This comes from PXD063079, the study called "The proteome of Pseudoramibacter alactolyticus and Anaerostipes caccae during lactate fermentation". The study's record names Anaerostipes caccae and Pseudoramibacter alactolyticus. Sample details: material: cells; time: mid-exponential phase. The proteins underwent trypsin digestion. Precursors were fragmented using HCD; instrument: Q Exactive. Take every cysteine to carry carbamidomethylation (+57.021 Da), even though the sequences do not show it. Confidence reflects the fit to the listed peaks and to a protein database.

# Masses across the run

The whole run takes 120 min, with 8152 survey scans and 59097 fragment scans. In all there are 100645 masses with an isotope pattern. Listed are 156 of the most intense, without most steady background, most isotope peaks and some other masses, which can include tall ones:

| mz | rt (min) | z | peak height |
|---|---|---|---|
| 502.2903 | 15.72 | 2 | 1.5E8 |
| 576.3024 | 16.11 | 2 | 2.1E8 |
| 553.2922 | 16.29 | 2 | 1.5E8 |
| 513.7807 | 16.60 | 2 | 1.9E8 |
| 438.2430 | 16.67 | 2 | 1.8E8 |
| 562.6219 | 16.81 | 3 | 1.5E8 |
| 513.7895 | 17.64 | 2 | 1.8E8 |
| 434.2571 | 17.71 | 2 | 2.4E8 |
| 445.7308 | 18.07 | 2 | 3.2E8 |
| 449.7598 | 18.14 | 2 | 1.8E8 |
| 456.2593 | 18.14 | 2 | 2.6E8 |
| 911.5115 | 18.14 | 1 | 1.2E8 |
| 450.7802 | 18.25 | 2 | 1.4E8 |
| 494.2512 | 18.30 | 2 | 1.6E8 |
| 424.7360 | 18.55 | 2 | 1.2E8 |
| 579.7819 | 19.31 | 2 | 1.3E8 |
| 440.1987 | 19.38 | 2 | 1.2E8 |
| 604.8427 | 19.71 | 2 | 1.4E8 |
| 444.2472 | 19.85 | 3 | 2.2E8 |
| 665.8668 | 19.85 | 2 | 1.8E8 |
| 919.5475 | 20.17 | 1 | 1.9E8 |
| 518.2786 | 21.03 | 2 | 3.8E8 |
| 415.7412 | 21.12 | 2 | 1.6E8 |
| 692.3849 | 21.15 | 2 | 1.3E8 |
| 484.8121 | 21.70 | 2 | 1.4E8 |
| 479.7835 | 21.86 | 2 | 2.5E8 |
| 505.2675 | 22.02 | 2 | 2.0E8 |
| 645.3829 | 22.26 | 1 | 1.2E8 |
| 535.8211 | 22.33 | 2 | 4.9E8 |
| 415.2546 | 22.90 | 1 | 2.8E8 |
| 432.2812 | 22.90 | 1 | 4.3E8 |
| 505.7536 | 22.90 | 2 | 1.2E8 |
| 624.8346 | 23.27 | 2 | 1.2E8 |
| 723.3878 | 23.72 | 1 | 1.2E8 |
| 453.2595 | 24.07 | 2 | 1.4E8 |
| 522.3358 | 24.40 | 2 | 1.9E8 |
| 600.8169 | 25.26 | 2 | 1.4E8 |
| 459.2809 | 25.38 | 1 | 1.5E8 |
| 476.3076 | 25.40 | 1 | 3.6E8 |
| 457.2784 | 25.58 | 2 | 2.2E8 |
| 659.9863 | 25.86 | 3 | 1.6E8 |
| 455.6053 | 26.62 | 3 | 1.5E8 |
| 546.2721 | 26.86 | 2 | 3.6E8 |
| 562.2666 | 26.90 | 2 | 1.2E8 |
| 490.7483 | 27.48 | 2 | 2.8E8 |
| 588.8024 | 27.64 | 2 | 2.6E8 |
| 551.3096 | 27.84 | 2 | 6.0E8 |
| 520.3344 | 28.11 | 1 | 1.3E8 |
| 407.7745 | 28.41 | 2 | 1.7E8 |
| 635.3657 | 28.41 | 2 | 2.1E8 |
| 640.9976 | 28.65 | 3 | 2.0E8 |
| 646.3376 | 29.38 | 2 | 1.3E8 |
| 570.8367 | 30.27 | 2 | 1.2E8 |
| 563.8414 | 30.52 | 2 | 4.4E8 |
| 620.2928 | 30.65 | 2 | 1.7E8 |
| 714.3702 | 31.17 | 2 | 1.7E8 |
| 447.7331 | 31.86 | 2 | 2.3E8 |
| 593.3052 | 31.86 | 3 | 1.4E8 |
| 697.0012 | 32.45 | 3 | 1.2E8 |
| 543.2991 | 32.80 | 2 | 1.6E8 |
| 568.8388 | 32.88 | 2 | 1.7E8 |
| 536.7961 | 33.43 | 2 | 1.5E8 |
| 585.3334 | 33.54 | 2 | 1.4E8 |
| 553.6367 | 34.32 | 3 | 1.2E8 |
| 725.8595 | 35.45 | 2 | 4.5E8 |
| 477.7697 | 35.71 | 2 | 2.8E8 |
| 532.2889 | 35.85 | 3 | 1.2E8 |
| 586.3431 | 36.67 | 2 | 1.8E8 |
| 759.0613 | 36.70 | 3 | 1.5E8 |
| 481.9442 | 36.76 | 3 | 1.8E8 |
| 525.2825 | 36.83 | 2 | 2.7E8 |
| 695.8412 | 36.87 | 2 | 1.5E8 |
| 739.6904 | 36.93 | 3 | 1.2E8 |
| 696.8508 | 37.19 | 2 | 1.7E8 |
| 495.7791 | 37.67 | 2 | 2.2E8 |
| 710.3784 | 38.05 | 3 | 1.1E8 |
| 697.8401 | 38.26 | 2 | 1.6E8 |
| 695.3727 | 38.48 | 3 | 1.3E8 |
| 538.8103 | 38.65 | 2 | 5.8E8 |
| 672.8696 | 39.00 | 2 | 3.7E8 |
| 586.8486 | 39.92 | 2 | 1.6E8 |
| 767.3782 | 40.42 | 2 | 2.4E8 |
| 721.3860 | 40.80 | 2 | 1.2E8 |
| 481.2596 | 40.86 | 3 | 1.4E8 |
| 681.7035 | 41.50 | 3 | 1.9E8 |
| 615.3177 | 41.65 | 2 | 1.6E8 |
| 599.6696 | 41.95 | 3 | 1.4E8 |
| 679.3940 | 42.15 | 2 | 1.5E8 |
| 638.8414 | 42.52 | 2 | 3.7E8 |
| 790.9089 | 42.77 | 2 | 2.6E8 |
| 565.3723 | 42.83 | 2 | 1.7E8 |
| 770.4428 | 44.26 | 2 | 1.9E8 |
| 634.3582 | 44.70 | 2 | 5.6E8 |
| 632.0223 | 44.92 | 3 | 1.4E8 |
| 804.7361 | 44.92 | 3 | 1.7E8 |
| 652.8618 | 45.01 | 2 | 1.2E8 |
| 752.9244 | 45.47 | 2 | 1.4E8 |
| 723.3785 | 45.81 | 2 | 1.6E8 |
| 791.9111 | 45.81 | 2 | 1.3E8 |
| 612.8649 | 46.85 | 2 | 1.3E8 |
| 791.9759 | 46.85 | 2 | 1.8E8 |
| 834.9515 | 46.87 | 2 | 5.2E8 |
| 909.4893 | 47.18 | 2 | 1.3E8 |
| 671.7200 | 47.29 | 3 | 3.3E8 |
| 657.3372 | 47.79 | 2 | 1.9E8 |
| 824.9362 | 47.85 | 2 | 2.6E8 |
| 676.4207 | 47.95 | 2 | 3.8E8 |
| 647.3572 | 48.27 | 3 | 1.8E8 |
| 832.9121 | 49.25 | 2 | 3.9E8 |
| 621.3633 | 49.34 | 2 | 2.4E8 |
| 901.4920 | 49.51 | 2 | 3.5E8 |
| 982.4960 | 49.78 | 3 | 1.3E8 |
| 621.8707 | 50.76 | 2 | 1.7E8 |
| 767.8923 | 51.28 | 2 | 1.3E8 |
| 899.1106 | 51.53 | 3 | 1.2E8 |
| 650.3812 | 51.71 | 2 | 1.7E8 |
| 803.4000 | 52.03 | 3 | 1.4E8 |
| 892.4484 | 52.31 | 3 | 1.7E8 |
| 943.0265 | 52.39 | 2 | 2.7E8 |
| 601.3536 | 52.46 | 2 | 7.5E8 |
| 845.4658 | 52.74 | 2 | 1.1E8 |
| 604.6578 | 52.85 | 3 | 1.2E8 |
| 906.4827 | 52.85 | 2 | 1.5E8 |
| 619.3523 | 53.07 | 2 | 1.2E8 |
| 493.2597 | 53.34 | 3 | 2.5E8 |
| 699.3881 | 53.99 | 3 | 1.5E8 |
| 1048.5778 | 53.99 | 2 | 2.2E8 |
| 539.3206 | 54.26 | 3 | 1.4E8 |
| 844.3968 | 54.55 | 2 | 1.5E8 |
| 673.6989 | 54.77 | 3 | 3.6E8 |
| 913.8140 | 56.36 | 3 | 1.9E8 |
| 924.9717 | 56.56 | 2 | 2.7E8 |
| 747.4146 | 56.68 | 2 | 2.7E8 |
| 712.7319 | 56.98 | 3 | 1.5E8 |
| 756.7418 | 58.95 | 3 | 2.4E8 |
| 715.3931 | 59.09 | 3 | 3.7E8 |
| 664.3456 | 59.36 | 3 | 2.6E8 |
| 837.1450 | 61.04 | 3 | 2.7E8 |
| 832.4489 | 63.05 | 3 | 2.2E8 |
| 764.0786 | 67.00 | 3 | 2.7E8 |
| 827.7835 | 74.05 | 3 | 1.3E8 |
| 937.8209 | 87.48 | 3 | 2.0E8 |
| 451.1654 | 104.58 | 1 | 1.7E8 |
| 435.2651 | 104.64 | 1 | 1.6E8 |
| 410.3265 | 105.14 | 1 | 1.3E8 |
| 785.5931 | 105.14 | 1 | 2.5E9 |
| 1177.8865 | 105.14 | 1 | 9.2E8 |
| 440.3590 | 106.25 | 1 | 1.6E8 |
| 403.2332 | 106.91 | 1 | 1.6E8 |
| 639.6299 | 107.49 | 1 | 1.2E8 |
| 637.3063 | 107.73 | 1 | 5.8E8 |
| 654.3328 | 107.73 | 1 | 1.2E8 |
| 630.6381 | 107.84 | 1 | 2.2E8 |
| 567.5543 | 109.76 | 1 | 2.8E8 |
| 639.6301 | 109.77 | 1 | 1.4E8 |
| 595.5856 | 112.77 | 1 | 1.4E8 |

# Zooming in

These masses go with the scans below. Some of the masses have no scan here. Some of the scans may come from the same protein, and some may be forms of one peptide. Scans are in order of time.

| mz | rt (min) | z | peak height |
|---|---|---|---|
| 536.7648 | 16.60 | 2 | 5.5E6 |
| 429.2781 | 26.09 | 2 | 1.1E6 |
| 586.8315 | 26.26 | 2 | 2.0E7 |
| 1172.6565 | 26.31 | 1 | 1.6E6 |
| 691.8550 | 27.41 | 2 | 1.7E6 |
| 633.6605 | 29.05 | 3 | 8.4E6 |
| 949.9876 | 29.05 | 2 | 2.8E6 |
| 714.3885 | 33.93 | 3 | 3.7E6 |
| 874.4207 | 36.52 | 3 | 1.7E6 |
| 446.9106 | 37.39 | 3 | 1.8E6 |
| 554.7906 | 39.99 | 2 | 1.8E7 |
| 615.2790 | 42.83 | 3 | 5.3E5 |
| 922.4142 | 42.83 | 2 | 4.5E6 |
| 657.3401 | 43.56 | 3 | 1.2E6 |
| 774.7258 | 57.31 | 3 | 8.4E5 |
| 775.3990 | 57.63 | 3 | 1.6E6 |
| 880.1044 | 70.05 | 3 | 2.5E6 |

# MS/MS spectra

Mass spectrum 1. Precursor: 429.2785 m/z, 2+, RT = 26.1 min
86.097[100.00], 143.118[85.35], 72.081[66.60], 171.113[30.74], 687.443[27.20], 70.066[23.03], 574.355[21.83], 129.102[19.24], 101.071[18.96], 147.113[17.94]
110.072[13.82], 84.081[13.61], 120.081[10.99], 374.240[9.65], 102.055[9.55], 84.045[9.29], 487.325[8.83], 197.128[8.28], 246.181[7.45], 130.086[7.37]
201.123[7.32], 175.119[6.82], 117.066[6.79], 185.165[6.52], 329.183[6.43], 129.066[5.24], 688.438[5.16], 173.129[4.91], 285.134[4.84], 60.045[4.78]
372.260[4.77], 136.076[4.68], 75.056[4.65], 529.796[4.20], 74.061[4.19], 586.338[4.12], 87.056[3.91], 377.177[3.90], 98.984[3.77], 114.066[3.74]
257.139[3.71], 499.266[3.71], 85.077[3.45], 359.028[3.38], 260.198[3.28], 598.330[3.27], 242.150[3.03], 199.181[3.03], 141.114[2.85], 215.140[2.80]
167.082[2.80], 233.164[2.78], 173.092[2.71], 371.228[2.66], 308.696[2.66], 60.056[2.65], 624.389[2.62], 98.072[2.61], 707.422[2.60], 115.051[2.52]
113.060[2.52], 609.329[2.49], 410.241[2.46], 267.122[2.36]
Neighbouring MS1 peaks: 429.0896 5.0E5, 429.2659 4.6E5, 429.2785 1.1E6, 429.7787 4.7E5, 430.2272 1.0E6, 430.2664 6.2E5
Peak identities:
147.113,y1 +K
246.181,y2 +V
374.240,y4 +GA
487.325,y5 +I
574.355,y6 +S
687.443,y7 +L
171.113,b2 +AV
371.228,b4 +LS
129.102,y1-H2O
130.086,y1-NH3
143.118,a2
101.071,int. GA-CO
129.066,int. GA
173.129,int. LS-CO
201.123,int. LS
242.150,int. IGA
329.183,int. SIGA
60.045,imm. S
72.081,imm. V
84.081,imm. K-NH3
86.097,imm. L/I
Sequence: AVLSIGAVK 99%

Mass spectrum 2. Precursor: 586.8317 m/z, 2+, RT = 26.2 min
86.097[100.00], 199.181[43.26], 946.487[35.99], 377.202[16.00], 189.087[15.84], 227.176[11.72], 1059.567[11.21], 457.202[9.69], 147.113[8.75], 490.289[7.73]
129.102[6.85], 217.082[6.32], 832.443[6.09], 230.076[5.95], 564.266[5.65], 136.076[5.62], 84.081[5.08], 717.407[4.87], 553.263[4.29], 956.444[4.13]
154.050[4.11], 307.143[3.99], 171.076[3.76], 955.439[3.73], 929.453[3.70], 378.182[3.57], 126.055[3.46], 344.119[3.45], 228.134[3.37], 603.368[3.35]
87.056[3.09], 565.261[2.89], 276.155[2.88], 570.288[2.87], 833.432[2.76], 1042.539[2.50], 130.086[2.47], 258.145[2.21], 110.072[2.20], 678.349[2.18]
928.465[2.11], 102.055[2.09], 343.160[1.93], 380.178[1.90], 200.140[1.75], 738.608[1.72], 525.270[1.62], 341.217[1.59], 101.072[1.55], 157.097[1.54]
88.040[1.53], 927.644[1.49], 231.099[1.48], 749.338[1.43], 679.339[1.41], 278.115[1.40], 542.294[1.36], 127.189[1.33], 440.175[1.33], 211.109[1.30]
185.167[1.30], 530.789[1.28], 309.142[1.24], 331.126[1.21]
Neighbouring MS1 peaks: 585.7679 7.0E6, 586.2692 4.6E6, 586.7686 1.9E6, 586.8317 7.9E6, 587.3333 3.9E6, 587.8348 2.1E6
Peak identities:
147.113,y1 +K
276.155,y2 +E
377.202,y3 +T
490.289,y4 +I
603.368,y5 +L
717.407,y6 +N
832.443,y7 +D
946.487,y8 +N
1059.567,y9 +L
227.176,b2 +IL
341.217,b3 +N
570.288,b5 +DN
129.102,y1-H2O
130.086,y1-NH3
258.145,y2-H2O
928.465,y8-H2O
929.453,y8-NH3
1042.539,y9-NH3
553.263,b5-NH3
199.181,a2
542.294,a5
200.140,int. LN-CO
228.134,int. LN
230.076,int. ND
231.099,int. TE
343.160,int. LND
344.119,int. NDN
457.202,int. LNDN
84.081,imm. K-NH3
86.097,imm. L/I
87.056,imm. N
88.040,imm. D
102.055,imm. E
Sequence: ILNDNLITEK 99%

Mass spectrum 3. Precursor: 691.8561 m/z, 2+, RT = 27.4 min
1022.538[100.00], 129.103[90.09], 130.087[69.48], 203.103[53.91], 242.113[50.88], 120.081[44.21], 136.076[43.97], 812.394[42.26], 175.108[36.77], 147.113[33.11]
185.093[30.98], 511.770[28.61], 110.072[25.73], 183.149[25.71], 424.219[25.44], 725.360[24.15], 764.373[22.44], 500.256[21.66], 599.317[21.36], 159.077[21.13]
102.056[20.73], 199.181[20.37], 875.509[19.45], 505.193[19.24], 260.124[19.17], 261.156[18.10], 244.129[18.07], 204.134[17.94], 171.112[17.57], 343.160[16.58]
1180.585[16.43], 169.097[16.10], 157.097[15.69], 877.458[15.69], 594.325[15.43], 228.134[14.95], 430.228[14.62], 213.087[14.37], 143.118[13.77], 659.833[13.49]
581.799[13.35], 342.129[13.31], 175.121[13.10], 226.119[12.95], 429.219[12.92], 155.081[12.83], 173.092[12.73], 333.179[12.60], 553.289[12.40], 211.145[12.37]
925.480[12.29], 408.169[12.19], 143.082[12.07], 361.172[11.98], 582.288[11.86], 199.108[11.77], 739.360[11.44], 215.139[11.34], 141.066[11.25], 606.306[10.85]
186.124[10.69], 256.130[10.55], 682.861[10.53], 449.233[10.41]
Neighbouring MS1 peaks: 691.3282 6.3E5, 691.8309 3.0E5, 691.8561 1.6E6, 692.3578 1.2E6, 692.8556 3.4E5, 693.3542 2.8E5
Peak identities:
147.113,y1 +K
261.156,y2 +N
424.219,y3 +Y
594.325,y5 +AV
725.360,y6 +M
812.394,y7 +S
925.480,y8 +I
1022.538,y9 +P
511.770,y9++
203.103,b2 +TT
260.124,b3 +G
361.172,b4 +T
129.103,y1-H2O
130.087,y1-NH3
244.129,y2-NH3
581.799,y11-H2O++
582.288,y11-NH3++
185.093,b2-H2O
242.113,b3-H2O
343.160,b4-H2O
175.108,a2
333.179,a4
141.066,int. TG-H2O
143.118,int. AV-CO
159.077,int. TG
171.112,int. AV
183.149,int. PI-CO
199.108,int. TP
211.145,int. PI
256.130,int. GTP
429.219,int. PISM
500.256,int. PISMA
136.076,imm. Y
Sequence: TTGTPISMAVYNK 99%

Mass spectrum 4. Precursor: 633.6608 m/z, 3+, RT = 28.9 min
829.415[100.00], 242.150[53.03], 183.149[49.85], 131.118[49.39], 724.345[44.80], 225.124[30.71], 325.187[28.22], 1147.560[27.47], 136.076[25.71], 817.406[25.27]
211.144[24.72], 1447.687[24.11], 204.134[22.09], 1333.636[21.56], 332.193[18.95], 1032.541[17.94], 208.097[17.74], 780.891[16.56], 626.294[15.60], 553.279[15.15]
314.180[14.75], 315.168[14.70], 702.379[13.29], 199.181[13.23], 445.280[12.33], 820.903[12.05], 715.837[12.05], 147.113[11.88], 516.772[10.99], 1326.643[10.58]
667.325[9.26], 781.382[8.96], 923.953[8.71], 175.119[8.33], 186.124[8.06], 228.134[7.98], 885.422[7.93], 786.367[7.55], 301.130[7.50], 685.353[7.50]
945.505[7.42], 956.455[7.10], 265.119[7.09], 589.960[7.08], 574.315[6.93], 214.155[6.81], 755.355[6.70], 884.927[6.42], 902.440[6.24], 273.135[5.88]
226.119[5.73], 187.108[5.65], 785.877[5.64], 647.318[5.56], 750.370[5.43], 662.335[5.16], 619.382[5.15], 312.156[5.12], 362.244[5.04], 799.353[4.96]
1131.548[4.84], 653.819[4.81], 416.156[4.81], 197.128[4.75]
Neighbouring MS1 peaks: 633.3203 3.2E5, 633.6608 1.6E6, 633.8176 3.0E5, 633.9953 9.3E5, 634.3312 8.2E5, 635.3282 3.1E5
Peak identities:
147.113,y1 +K
204.134,y2 +G
332.193,y3 +Q
445.280,y4 +L
574.315,y5 +E
702.379,y6 +Q
817.406,y7 +D
945.505,y8 +K
1032.541,y9 +S
516.772,y9++
1147.560,y10 +D
1333.636,y11 +W
667.325,y11++
1447.687,y12 +N
724.345,y12++
780.891,y13++ +I
829.415,y14++ +P
553.279,y14+++
242.150,b2 +LQ
186.124,y2-H2O
187.108,y2-NH3
314.180,y3-H2O
315.168,y3-NH3
685.353,y6-NH3
715.837,y12-NH3++
820.903,y14-NH3++
884.927,y15-NH3++
225.124,b2-NH3
214.155,a2
183.149,int. PI-CO
211.144,int. PI
226.119,int. QP
228.134,int. IN
273.135,int. NW-CO
301.130,int. NW
325.187,int. PIN
416.156,int. NWD
626.294,int. PINWD
885.422,y15-NH3++ M+1
Sequence: LQPINWDSKDQELQGK 99%

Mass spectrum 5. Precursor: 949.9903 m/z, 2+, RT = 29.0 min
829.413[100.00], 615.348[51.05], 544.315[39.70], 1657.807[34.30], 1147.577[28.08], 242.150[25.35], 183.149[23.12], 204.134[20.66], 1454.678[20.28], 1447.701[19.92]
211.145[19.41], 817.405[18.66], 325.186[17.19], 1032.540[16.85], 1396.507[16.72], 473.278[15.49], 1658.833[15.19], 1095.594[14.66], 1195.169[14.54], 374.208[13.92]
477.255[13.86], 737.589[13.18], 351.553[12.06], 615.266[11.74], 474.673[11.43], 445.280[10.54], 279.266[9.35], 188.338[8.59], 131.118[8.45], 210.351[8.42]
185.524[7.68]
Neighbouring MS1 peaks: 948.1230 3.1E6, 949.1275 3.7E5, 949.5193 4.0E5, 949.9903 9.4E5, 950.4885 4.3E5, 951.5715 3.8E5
The same neutral mass as scan 4, at another charge and at about the same time. Recurring here: scan 4's b2, y2, y4, y7, y9, y10, y12 and y14++.
Peak identities:
204.134,y2 +GK
445.280,y4 +LQ
817.405,y7 +DQE
1032.540,y9 +SK
1147.577,y10 +D
1447.701,y12 +NW
1657.807,y14 +PI
829.413,y14++
242.150,b2 +LQ
1454.678,b12
183.149,int. PI-CO
211.145,int. PI
325.186,int. PIN
Sequence: LQPINWDSKDQELQGK 90%

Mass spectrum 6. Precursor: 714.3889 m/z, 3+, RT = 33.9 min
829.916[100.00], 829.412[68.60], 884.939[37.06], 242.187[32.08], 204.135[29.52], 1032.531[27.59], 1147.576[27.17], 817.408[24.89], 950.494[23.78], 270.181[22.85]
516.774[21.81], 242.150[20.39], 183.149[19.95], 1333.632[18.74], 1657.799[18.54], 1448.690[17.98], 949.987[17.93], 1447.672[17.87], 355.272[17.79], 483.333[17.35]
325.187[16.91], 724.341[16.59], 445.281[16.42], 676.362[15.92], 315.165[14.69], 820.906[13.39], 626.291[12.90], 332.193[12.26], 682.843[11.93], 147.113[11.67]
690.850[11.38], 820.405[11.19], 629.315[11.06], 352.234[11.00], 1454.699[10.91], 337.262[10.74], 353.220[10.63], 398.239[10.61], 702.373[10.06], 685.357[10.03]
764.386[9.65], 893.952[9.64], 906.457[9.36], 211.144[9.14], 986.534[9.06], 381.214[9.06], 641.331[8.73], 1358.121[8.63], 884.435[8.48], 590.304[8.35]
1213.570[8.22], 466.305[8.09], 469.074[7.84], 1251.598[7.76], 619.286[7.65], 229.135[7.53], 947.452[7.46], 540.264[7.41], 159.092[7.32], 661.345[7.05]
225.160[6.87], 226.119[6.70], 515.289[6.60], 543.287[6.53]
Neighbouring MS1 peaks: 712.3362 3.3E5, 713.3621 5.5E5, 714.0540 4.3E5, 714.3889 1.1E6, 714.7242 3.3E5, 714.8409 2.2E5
Peak identities:
147.113,y1 +K
204.135,y2 +G
332.193,y3 +Q
445.281,y4 +L
702.373,y6 +QE
817.408,y7 +D
1032.531,y9 +SK
516.774,y9++
1147.576,y10 +D
1333.632,y11 +W
1447.672,y12 +N
724.341,y12++
1657.799,y14 +PI
829.412,y14++
949.987,y16++ +LQ
676.362,y17+++ +K
242.187,b2 +LK
355.272,b3 +L
483.333,b4 +Q
315.165,y3-NH3
685.357,y6-NH3
820.405,y14-H2O++
820.906,y14-NH3++
884.435,y15-H2O++
884.939,y15-NH3++
225.160,b2-NH3
337.262,b3-H2O
466.305,b4-NH3
183.149,int. PI-CO
211.144,int. PI
226.119,int. QP
242.150,int. LQ
325.187,int. PIN
626.291,int. PINWD
159.092,imm. W
829.916,y14++ M+1
950.494,y16++ M+1
Sequence: LKLQPINWDSKDQELQGK selected as M+1 99%

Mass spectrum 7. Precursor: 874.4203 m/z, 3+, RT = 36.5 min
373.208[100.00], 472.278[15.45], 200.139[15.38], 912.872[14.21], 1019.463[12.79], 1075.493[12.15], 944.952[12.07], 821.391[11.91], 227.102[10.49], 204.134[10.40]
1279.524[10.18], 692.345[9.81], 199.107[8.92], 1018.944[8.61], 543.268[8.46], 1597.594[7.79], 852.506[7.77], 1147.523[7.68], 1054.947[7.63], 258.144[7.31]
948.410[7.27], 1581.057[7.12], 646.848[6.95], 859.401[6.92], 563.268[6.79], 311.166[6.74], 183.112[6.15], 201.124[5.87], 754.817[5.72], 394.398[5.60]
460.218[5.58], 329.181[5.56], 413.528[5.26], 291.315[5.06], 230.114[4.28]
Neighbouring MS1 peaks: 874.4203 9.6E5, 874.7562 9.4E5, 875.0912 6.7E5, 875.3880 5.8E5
Peak identities:
373.208,y3 +PEK
472.278,y4 +V
944.952,y16++
200.139,b2 +AK
329.181,b3 +E
460.218,b4 +M
912.872,b15++
1018.944,b17++ +VL
1075.493,b18++ +L
258.144,y2-H2O
183.112,b2-NH3
311.166,b3-H2O
199.107,int. PE-CO
227.102,int. PE
Sequence: AKEMLCSESYMDNHQVLLVPEK 90%

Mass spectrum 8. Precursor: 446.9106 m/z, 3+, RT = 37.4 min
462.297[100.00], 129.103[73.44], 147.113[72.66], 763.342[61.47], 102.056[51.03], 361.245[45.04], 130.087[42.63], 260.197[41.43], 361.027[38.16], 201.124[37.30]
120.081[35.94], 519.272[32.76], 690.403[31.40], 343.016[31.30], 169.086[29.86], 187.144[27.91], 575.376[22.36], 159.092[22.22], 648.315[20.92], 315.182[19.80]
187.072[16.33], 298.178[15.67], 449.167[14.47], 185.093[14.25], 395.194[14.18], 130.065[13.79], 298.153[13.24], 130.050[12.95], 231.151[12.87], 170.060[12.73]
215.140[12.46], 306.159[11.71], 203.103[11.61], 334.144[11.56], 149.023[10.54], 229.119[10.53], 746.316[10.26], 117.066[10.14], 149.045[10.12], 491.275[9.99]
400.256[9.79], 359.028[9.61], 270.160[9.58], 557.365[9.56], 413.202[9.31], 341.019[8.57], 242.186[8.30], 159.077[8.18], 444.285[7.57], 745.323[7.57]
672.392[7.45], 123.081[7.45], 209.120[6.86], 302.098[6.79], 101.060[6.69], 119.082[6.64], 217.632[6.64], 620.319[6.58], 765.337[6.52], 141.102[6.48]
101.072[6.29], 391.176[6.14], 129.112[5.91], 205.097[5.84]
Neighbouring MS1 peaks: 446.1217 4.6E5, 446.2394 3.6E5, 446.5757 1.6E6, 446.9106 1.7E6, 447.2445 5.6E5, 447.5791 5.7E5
Peak identities:
147.113,y1 +K
260.197,y2 +I
361.245,y3 +T
462.297,y4 +T
575.376,y5 +L
690.403,y6 +D
315.182,b2 +KW
519.272,b4 +FG
648.315,b5 +E
763.342,b6 +D
129.103,y1-H2O
130.087,y1-NH3
242.186,y2-H2O
444.285,y4-H2O
557.365,y5-H2O
672.392,y6-H2O
298.153,b2-NH3
746.316,b6-NH3
491.275,a4
620.319,a5
159.077,int. GE-CO
185.093,int. TT-H2O
187.072,int. GE
187.144,int. LT-CO
201.124,int. DL-CO
203.103,int. TT
205.097,int. FG
215.140,int. LT
229.119,int. DL
302.098,int. GED
391.176,int. WFG
449.167,int. FGED
102.056,imm. E
120.081,imm. F
159.092,imm. W
Sequence: KWFGEDLTTIK selected as M+1 99%

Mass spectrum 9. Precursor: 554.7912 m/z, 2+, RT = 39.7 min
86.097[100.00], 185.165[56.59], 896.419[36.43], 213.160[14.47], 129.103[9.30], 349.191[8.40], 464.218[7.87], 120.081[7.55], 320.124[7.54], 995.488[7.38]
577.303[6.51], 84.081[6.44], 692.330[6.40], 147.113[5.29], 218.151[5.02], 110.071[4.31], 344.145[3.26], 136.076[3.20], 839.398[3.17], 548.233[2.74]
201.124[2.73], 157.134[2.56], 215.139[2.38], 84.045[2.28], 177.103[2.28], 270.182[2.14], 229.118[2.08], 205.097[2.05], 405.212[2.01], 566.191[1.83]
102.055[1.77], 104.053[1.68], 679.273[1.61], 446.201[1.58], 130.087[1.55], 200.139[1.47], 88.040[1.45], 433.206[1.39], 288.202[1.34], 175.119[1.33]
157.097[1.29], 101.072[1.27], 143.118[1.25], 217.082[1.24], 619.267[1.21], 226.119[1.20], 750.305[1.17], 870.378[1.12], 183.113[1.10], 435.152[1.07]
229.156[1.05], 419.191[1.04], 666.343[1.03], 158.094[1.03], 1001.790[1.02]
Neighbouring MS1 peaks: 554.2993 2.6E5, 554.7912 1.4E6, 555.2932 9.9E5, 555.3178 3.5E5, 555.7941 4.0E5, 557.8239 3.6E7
Peak identities:
147.113,y1 +K
218.151,y2 +A
349.191,y3 +M
464.218,y4 +D
577.303,y5 +I
692.330,y6 +D
839.398,y7 +F
896.419,y8 +G
995.488,y9 +V
213.160,b2 +IV
270.182,b3 +G
129.103,y1-H2O
130.087,y1-NH3
200.139,y2-H2O
201.124,y2-NH3
185.165,a2
157.097,int. VG
177.103,int. GF-CO
205.097,int. GF
229.118,int. DI
320.124,int. GFD
344.145,int. DID
419.191,int. VGFD
433.206,int. GFDI
84.081,imm. K-NH3
86.097,imm. L/I
88.040,imm. D
104.053,imm. M
120.081,imm. F
Sequence: IVGFDIDMAK 99%

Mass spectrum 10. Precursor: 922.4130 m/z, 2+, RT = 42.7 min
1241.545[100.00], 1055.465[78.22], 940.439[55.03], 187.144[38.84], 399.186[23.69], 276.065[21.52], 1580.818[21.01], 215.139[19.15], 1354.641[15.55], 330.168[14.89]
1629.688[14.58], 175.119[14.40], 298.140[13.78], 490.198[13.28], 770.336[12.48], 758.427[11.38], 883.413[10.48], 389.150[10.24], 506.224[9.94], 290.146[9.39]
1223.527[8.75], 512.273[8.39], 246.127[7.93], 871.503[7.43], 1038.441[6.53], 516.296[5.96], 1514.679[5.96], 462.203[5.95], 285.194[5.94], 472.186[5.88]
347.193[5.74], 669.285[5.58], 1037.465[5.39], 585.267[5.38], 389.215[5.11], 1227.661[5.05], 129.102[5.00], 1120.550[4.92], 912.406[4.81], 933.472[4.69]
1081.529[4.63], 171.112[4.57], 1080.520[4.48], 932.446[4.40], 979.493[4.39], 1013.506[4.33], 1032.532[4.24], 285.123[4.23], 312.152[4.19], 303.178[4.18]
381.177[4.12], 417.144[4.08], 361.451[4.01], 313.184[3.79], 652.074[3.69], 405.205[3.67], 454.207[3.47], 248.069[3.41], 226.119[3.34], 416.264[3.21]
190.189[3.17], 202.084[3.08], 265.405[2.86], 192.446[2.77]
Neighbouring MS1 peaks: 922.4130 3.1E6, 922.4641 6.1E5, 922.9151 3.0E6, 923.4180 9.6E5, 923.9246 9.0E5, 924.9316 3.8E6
Peak identities:
175.119,y1 +R
290.146,y2 +D
506.224,y4 +SE
669.285,y5 +Y
770.336,y6 +T
883.413,y7 +L
940.439,y8 +G
1055.465,y9 +N[Deamidated]
1241.545,y10 +W
1354.641,y11 +I
1629.688,y13 +DC
215.139,b2 +TI
330.168,b3 +D
490.198,b4 +C
1037.465,y9-H2O
1038.441,y9-NH3
1223.527,y10-H2O
312.152,b3-H2O
472.186,b4-H2O
585.267,b5-H2O
187.144,a2
462.203,a4
171.112,int. GL
248.069,int. DC-CO
276.065,int. DC
389.150,int. IDC
Sequence: TIDCIWN[Deamidated]GLTYSEDR 99%

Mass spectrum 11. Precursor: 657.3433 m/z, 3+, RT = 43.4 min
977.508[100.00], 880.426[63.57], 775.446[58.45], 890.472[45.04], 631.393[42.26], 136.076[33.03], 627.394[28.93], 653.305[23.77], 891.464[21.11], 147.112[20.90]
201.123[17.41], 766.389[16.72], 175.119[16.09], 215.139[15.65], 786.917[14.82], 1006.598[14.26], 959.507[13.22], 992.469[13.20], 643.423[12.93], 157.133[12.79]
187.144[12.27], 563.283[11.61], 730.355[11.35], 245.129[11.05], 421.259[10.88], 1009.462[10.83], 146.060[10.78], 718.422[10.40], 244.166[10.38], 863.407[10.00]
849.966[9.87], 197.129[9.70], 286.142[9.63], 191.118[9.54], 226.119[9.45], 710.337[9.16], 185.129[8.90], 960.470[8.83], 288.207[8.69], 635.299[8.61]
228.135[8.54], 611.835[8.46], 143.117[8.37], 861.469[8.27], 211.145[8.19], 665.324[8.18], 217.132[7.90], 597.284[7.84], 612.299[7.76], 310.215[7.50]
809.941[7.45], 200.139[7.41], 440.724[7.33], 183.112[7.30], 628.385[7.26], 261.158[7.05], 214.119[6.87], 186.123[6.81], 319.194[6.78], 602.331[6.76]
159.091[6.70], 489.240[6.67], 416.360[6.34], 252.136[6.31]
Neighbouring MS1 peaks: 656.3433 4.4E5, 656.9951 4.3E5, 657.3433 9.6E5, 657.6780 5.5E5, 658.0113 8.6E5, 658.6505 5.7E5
Peak identities:
175.119,y1 +R
421.259,y3 +VF
631.393,y5 +PL
718.422,y6 +S
775.446,y7 +G
890.472,y8 +D
977.508,y9 +S
653.305,b7
766.389,b8 +L
880.426,b10 +GG
440.724,b10++
959.507,y9-H2O
960.470,y9-NH3
635.299,b7-H2O
863.407,b10-NH3
710.337,b16-NH3++
183.112,int. IS-H2O
201.123,int. IS
211.145,int. PL
214.119,int. GGV
228.135,int. LGG
310.215,int. PLV
Sequence: TNHSGGVLGGISDGSPLVFR 99%

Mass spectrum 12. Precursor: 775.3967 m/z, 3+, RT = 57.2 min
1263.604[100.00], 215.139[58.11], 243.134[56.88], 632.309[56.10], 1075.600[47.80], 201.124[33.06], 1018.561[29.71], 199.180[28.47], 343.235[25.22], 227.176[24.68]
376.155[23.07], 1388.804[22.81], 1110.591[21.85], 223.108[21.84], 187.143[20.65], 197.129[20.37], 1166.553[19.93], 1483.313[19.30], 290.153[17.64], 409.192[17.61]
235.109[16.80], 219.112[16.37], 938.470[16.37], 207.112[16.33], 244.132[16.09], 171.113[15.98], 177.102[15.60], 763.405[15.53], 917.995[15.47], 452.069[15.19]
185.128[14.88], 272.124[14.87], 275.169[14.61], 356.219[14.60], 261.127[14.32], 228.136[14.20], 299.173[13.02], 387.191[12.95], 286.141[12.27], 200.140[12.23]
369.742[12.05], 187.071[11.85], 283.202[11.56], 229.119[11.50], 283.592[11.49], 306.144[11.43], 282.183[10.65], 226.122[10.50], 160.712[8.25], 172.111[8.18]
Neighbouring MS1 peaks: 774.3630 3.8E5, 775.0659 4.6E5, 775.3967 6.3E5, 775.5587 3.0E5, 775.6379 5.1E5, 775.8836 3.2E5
Peak identities:
275.169,y2 +QK
938.470,y8
1166.553,y10 +PM
1263.604,y11 +P
632.309,y11++
243.134,b2 +EL
356.219,b3 +I
215.139,a2
286.141,int. GLD
306.144,int. ASF
387.191,int. LDAS
Sequence: ELILGLDASFPPMGFTDKDQK selected as M+2 90%

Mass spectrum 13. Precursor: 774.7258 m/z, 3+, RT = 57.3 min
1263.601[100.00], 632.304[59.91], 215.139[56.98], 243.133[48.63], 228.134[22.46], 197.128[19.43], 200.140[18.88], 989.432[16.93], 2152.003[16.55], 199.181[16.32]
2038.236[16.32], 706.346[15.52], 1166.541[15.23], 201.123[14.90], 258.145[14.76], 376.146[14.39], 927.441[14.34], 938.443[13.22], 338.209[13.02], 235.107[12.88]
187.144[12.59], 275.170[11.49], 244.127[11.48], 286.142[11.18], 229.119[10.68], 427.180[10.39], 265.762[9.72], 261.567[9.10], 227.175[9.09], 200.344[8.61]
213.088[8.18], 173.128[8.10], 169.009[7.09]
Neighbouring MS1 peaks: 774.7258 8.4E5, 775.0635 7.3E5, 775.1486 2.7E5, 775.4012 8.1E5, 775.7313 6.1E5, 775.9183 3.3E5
Peak identities:
275.170,y2 +QK
938.443,y8
1166.541,y10 +PM
1263.601,y11 +P
632.304,y11++
927.441,y17++
243.133,b2 +EL
258.145,y2-NH3
338.209,b3-H2O
215.139,a2
199.181,int. LI-CO
201.123,int. LD-CO
227.175,int. LI
229.119,int. LD
235.107,int. SF
244.127,int. DK
286.142,int. GLD
Sequence: ELILGLDASFPPMGFTDKDQK 90%

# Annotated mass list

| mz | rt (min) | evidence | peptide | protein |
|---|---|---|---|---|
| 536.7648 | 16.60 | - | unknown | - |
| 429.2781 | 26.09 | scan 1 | AVLSIGAVK | aroC |
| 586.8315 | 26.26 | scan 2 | ILNDNLITEK | ABC transporter, substrate-binding protein, family 3 (B0M9G6) |
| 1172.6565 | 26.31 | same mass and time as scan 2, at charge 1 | ILNDNLITEK | ABC transporter, substrate-binding protein, family 3 (B0M9G6) |
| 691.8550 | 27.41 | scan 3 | TTGTPISMAVYNK | aroC |
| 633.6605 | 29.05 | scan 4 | LQPINWDSKDQELQGK | ABC transporter, substrate-binding protein, family 3 (B0M9G6) |
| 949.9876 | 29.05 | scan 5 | LQPINWDSKDQELQGK | ABC transporter, substrate-binding protein, family 3 (B0M9G6) |
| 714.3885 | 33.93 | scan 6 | LKLQPINWDSKDQELQGK selected as M+1 | ABC transporter, substrate-binding protein, family 3 (B0M9G6) |
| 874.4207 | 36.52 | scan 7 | AKEMLCSESYMDNHQVLLVPEK | ABC transporter, substrate-binding protein, family 3 (B0M9G6) |
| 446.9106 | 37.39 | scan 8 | KWFGEDLTTIK selected as M+1 | ABC transporter, substrate-binding protein, family 3 (B0M9G6) |
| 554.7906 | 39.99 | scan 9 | IVGFDIDMAK | ABC transporter, substrate-binding protein, family 3 (B0M9G6) |
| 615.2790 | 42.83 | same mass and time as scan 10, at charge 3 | TIDCIWN[Deamidated]GLTYSEDR | ABC transporter, substrate-binding protein, family 3 (B0M9G6) |
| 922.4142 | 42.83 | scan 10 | TIDCIWN[Deamidated]GLTYSEDR | ABC transporter, substrate-binding protein, family 3 (B0M9G6) |
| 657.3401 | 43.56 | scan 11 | TNHSGGVLGGISDGSPLVFR | aroC |
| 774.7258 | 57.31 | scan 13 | ELILGLDASFPPMGFTDKDQK | ABC transporter, substrate-binding protein, family 3 (B0M9G6) |
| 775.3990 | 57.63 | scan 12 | ELILGLDASFPPMGFTDKDQK selected as M+2 | ABC transporter, substrate-binding protein, family 3 (B0M9G6) |
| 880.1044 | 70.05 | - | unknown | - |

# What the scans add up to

- Scans 1, 3 and 11: 3 peptides of Chorismate synthase (aroC, B0MBX7, Anaerostipes caccae). These scans cover residues 76-88, 234-242 and 275-294 of its 365 residues.
- Scans 2, 4, 5, 6, 7, 8, 9, 10, 12 and 13: 8 peptides of ABC transporter, substrate-binding protein, family 3 (ANACAC_00134, B0M9G6, Anaerostipes caccae). These scans cover residues 44-74, 84-138, 215-224 and 259-269 of its 269 residues.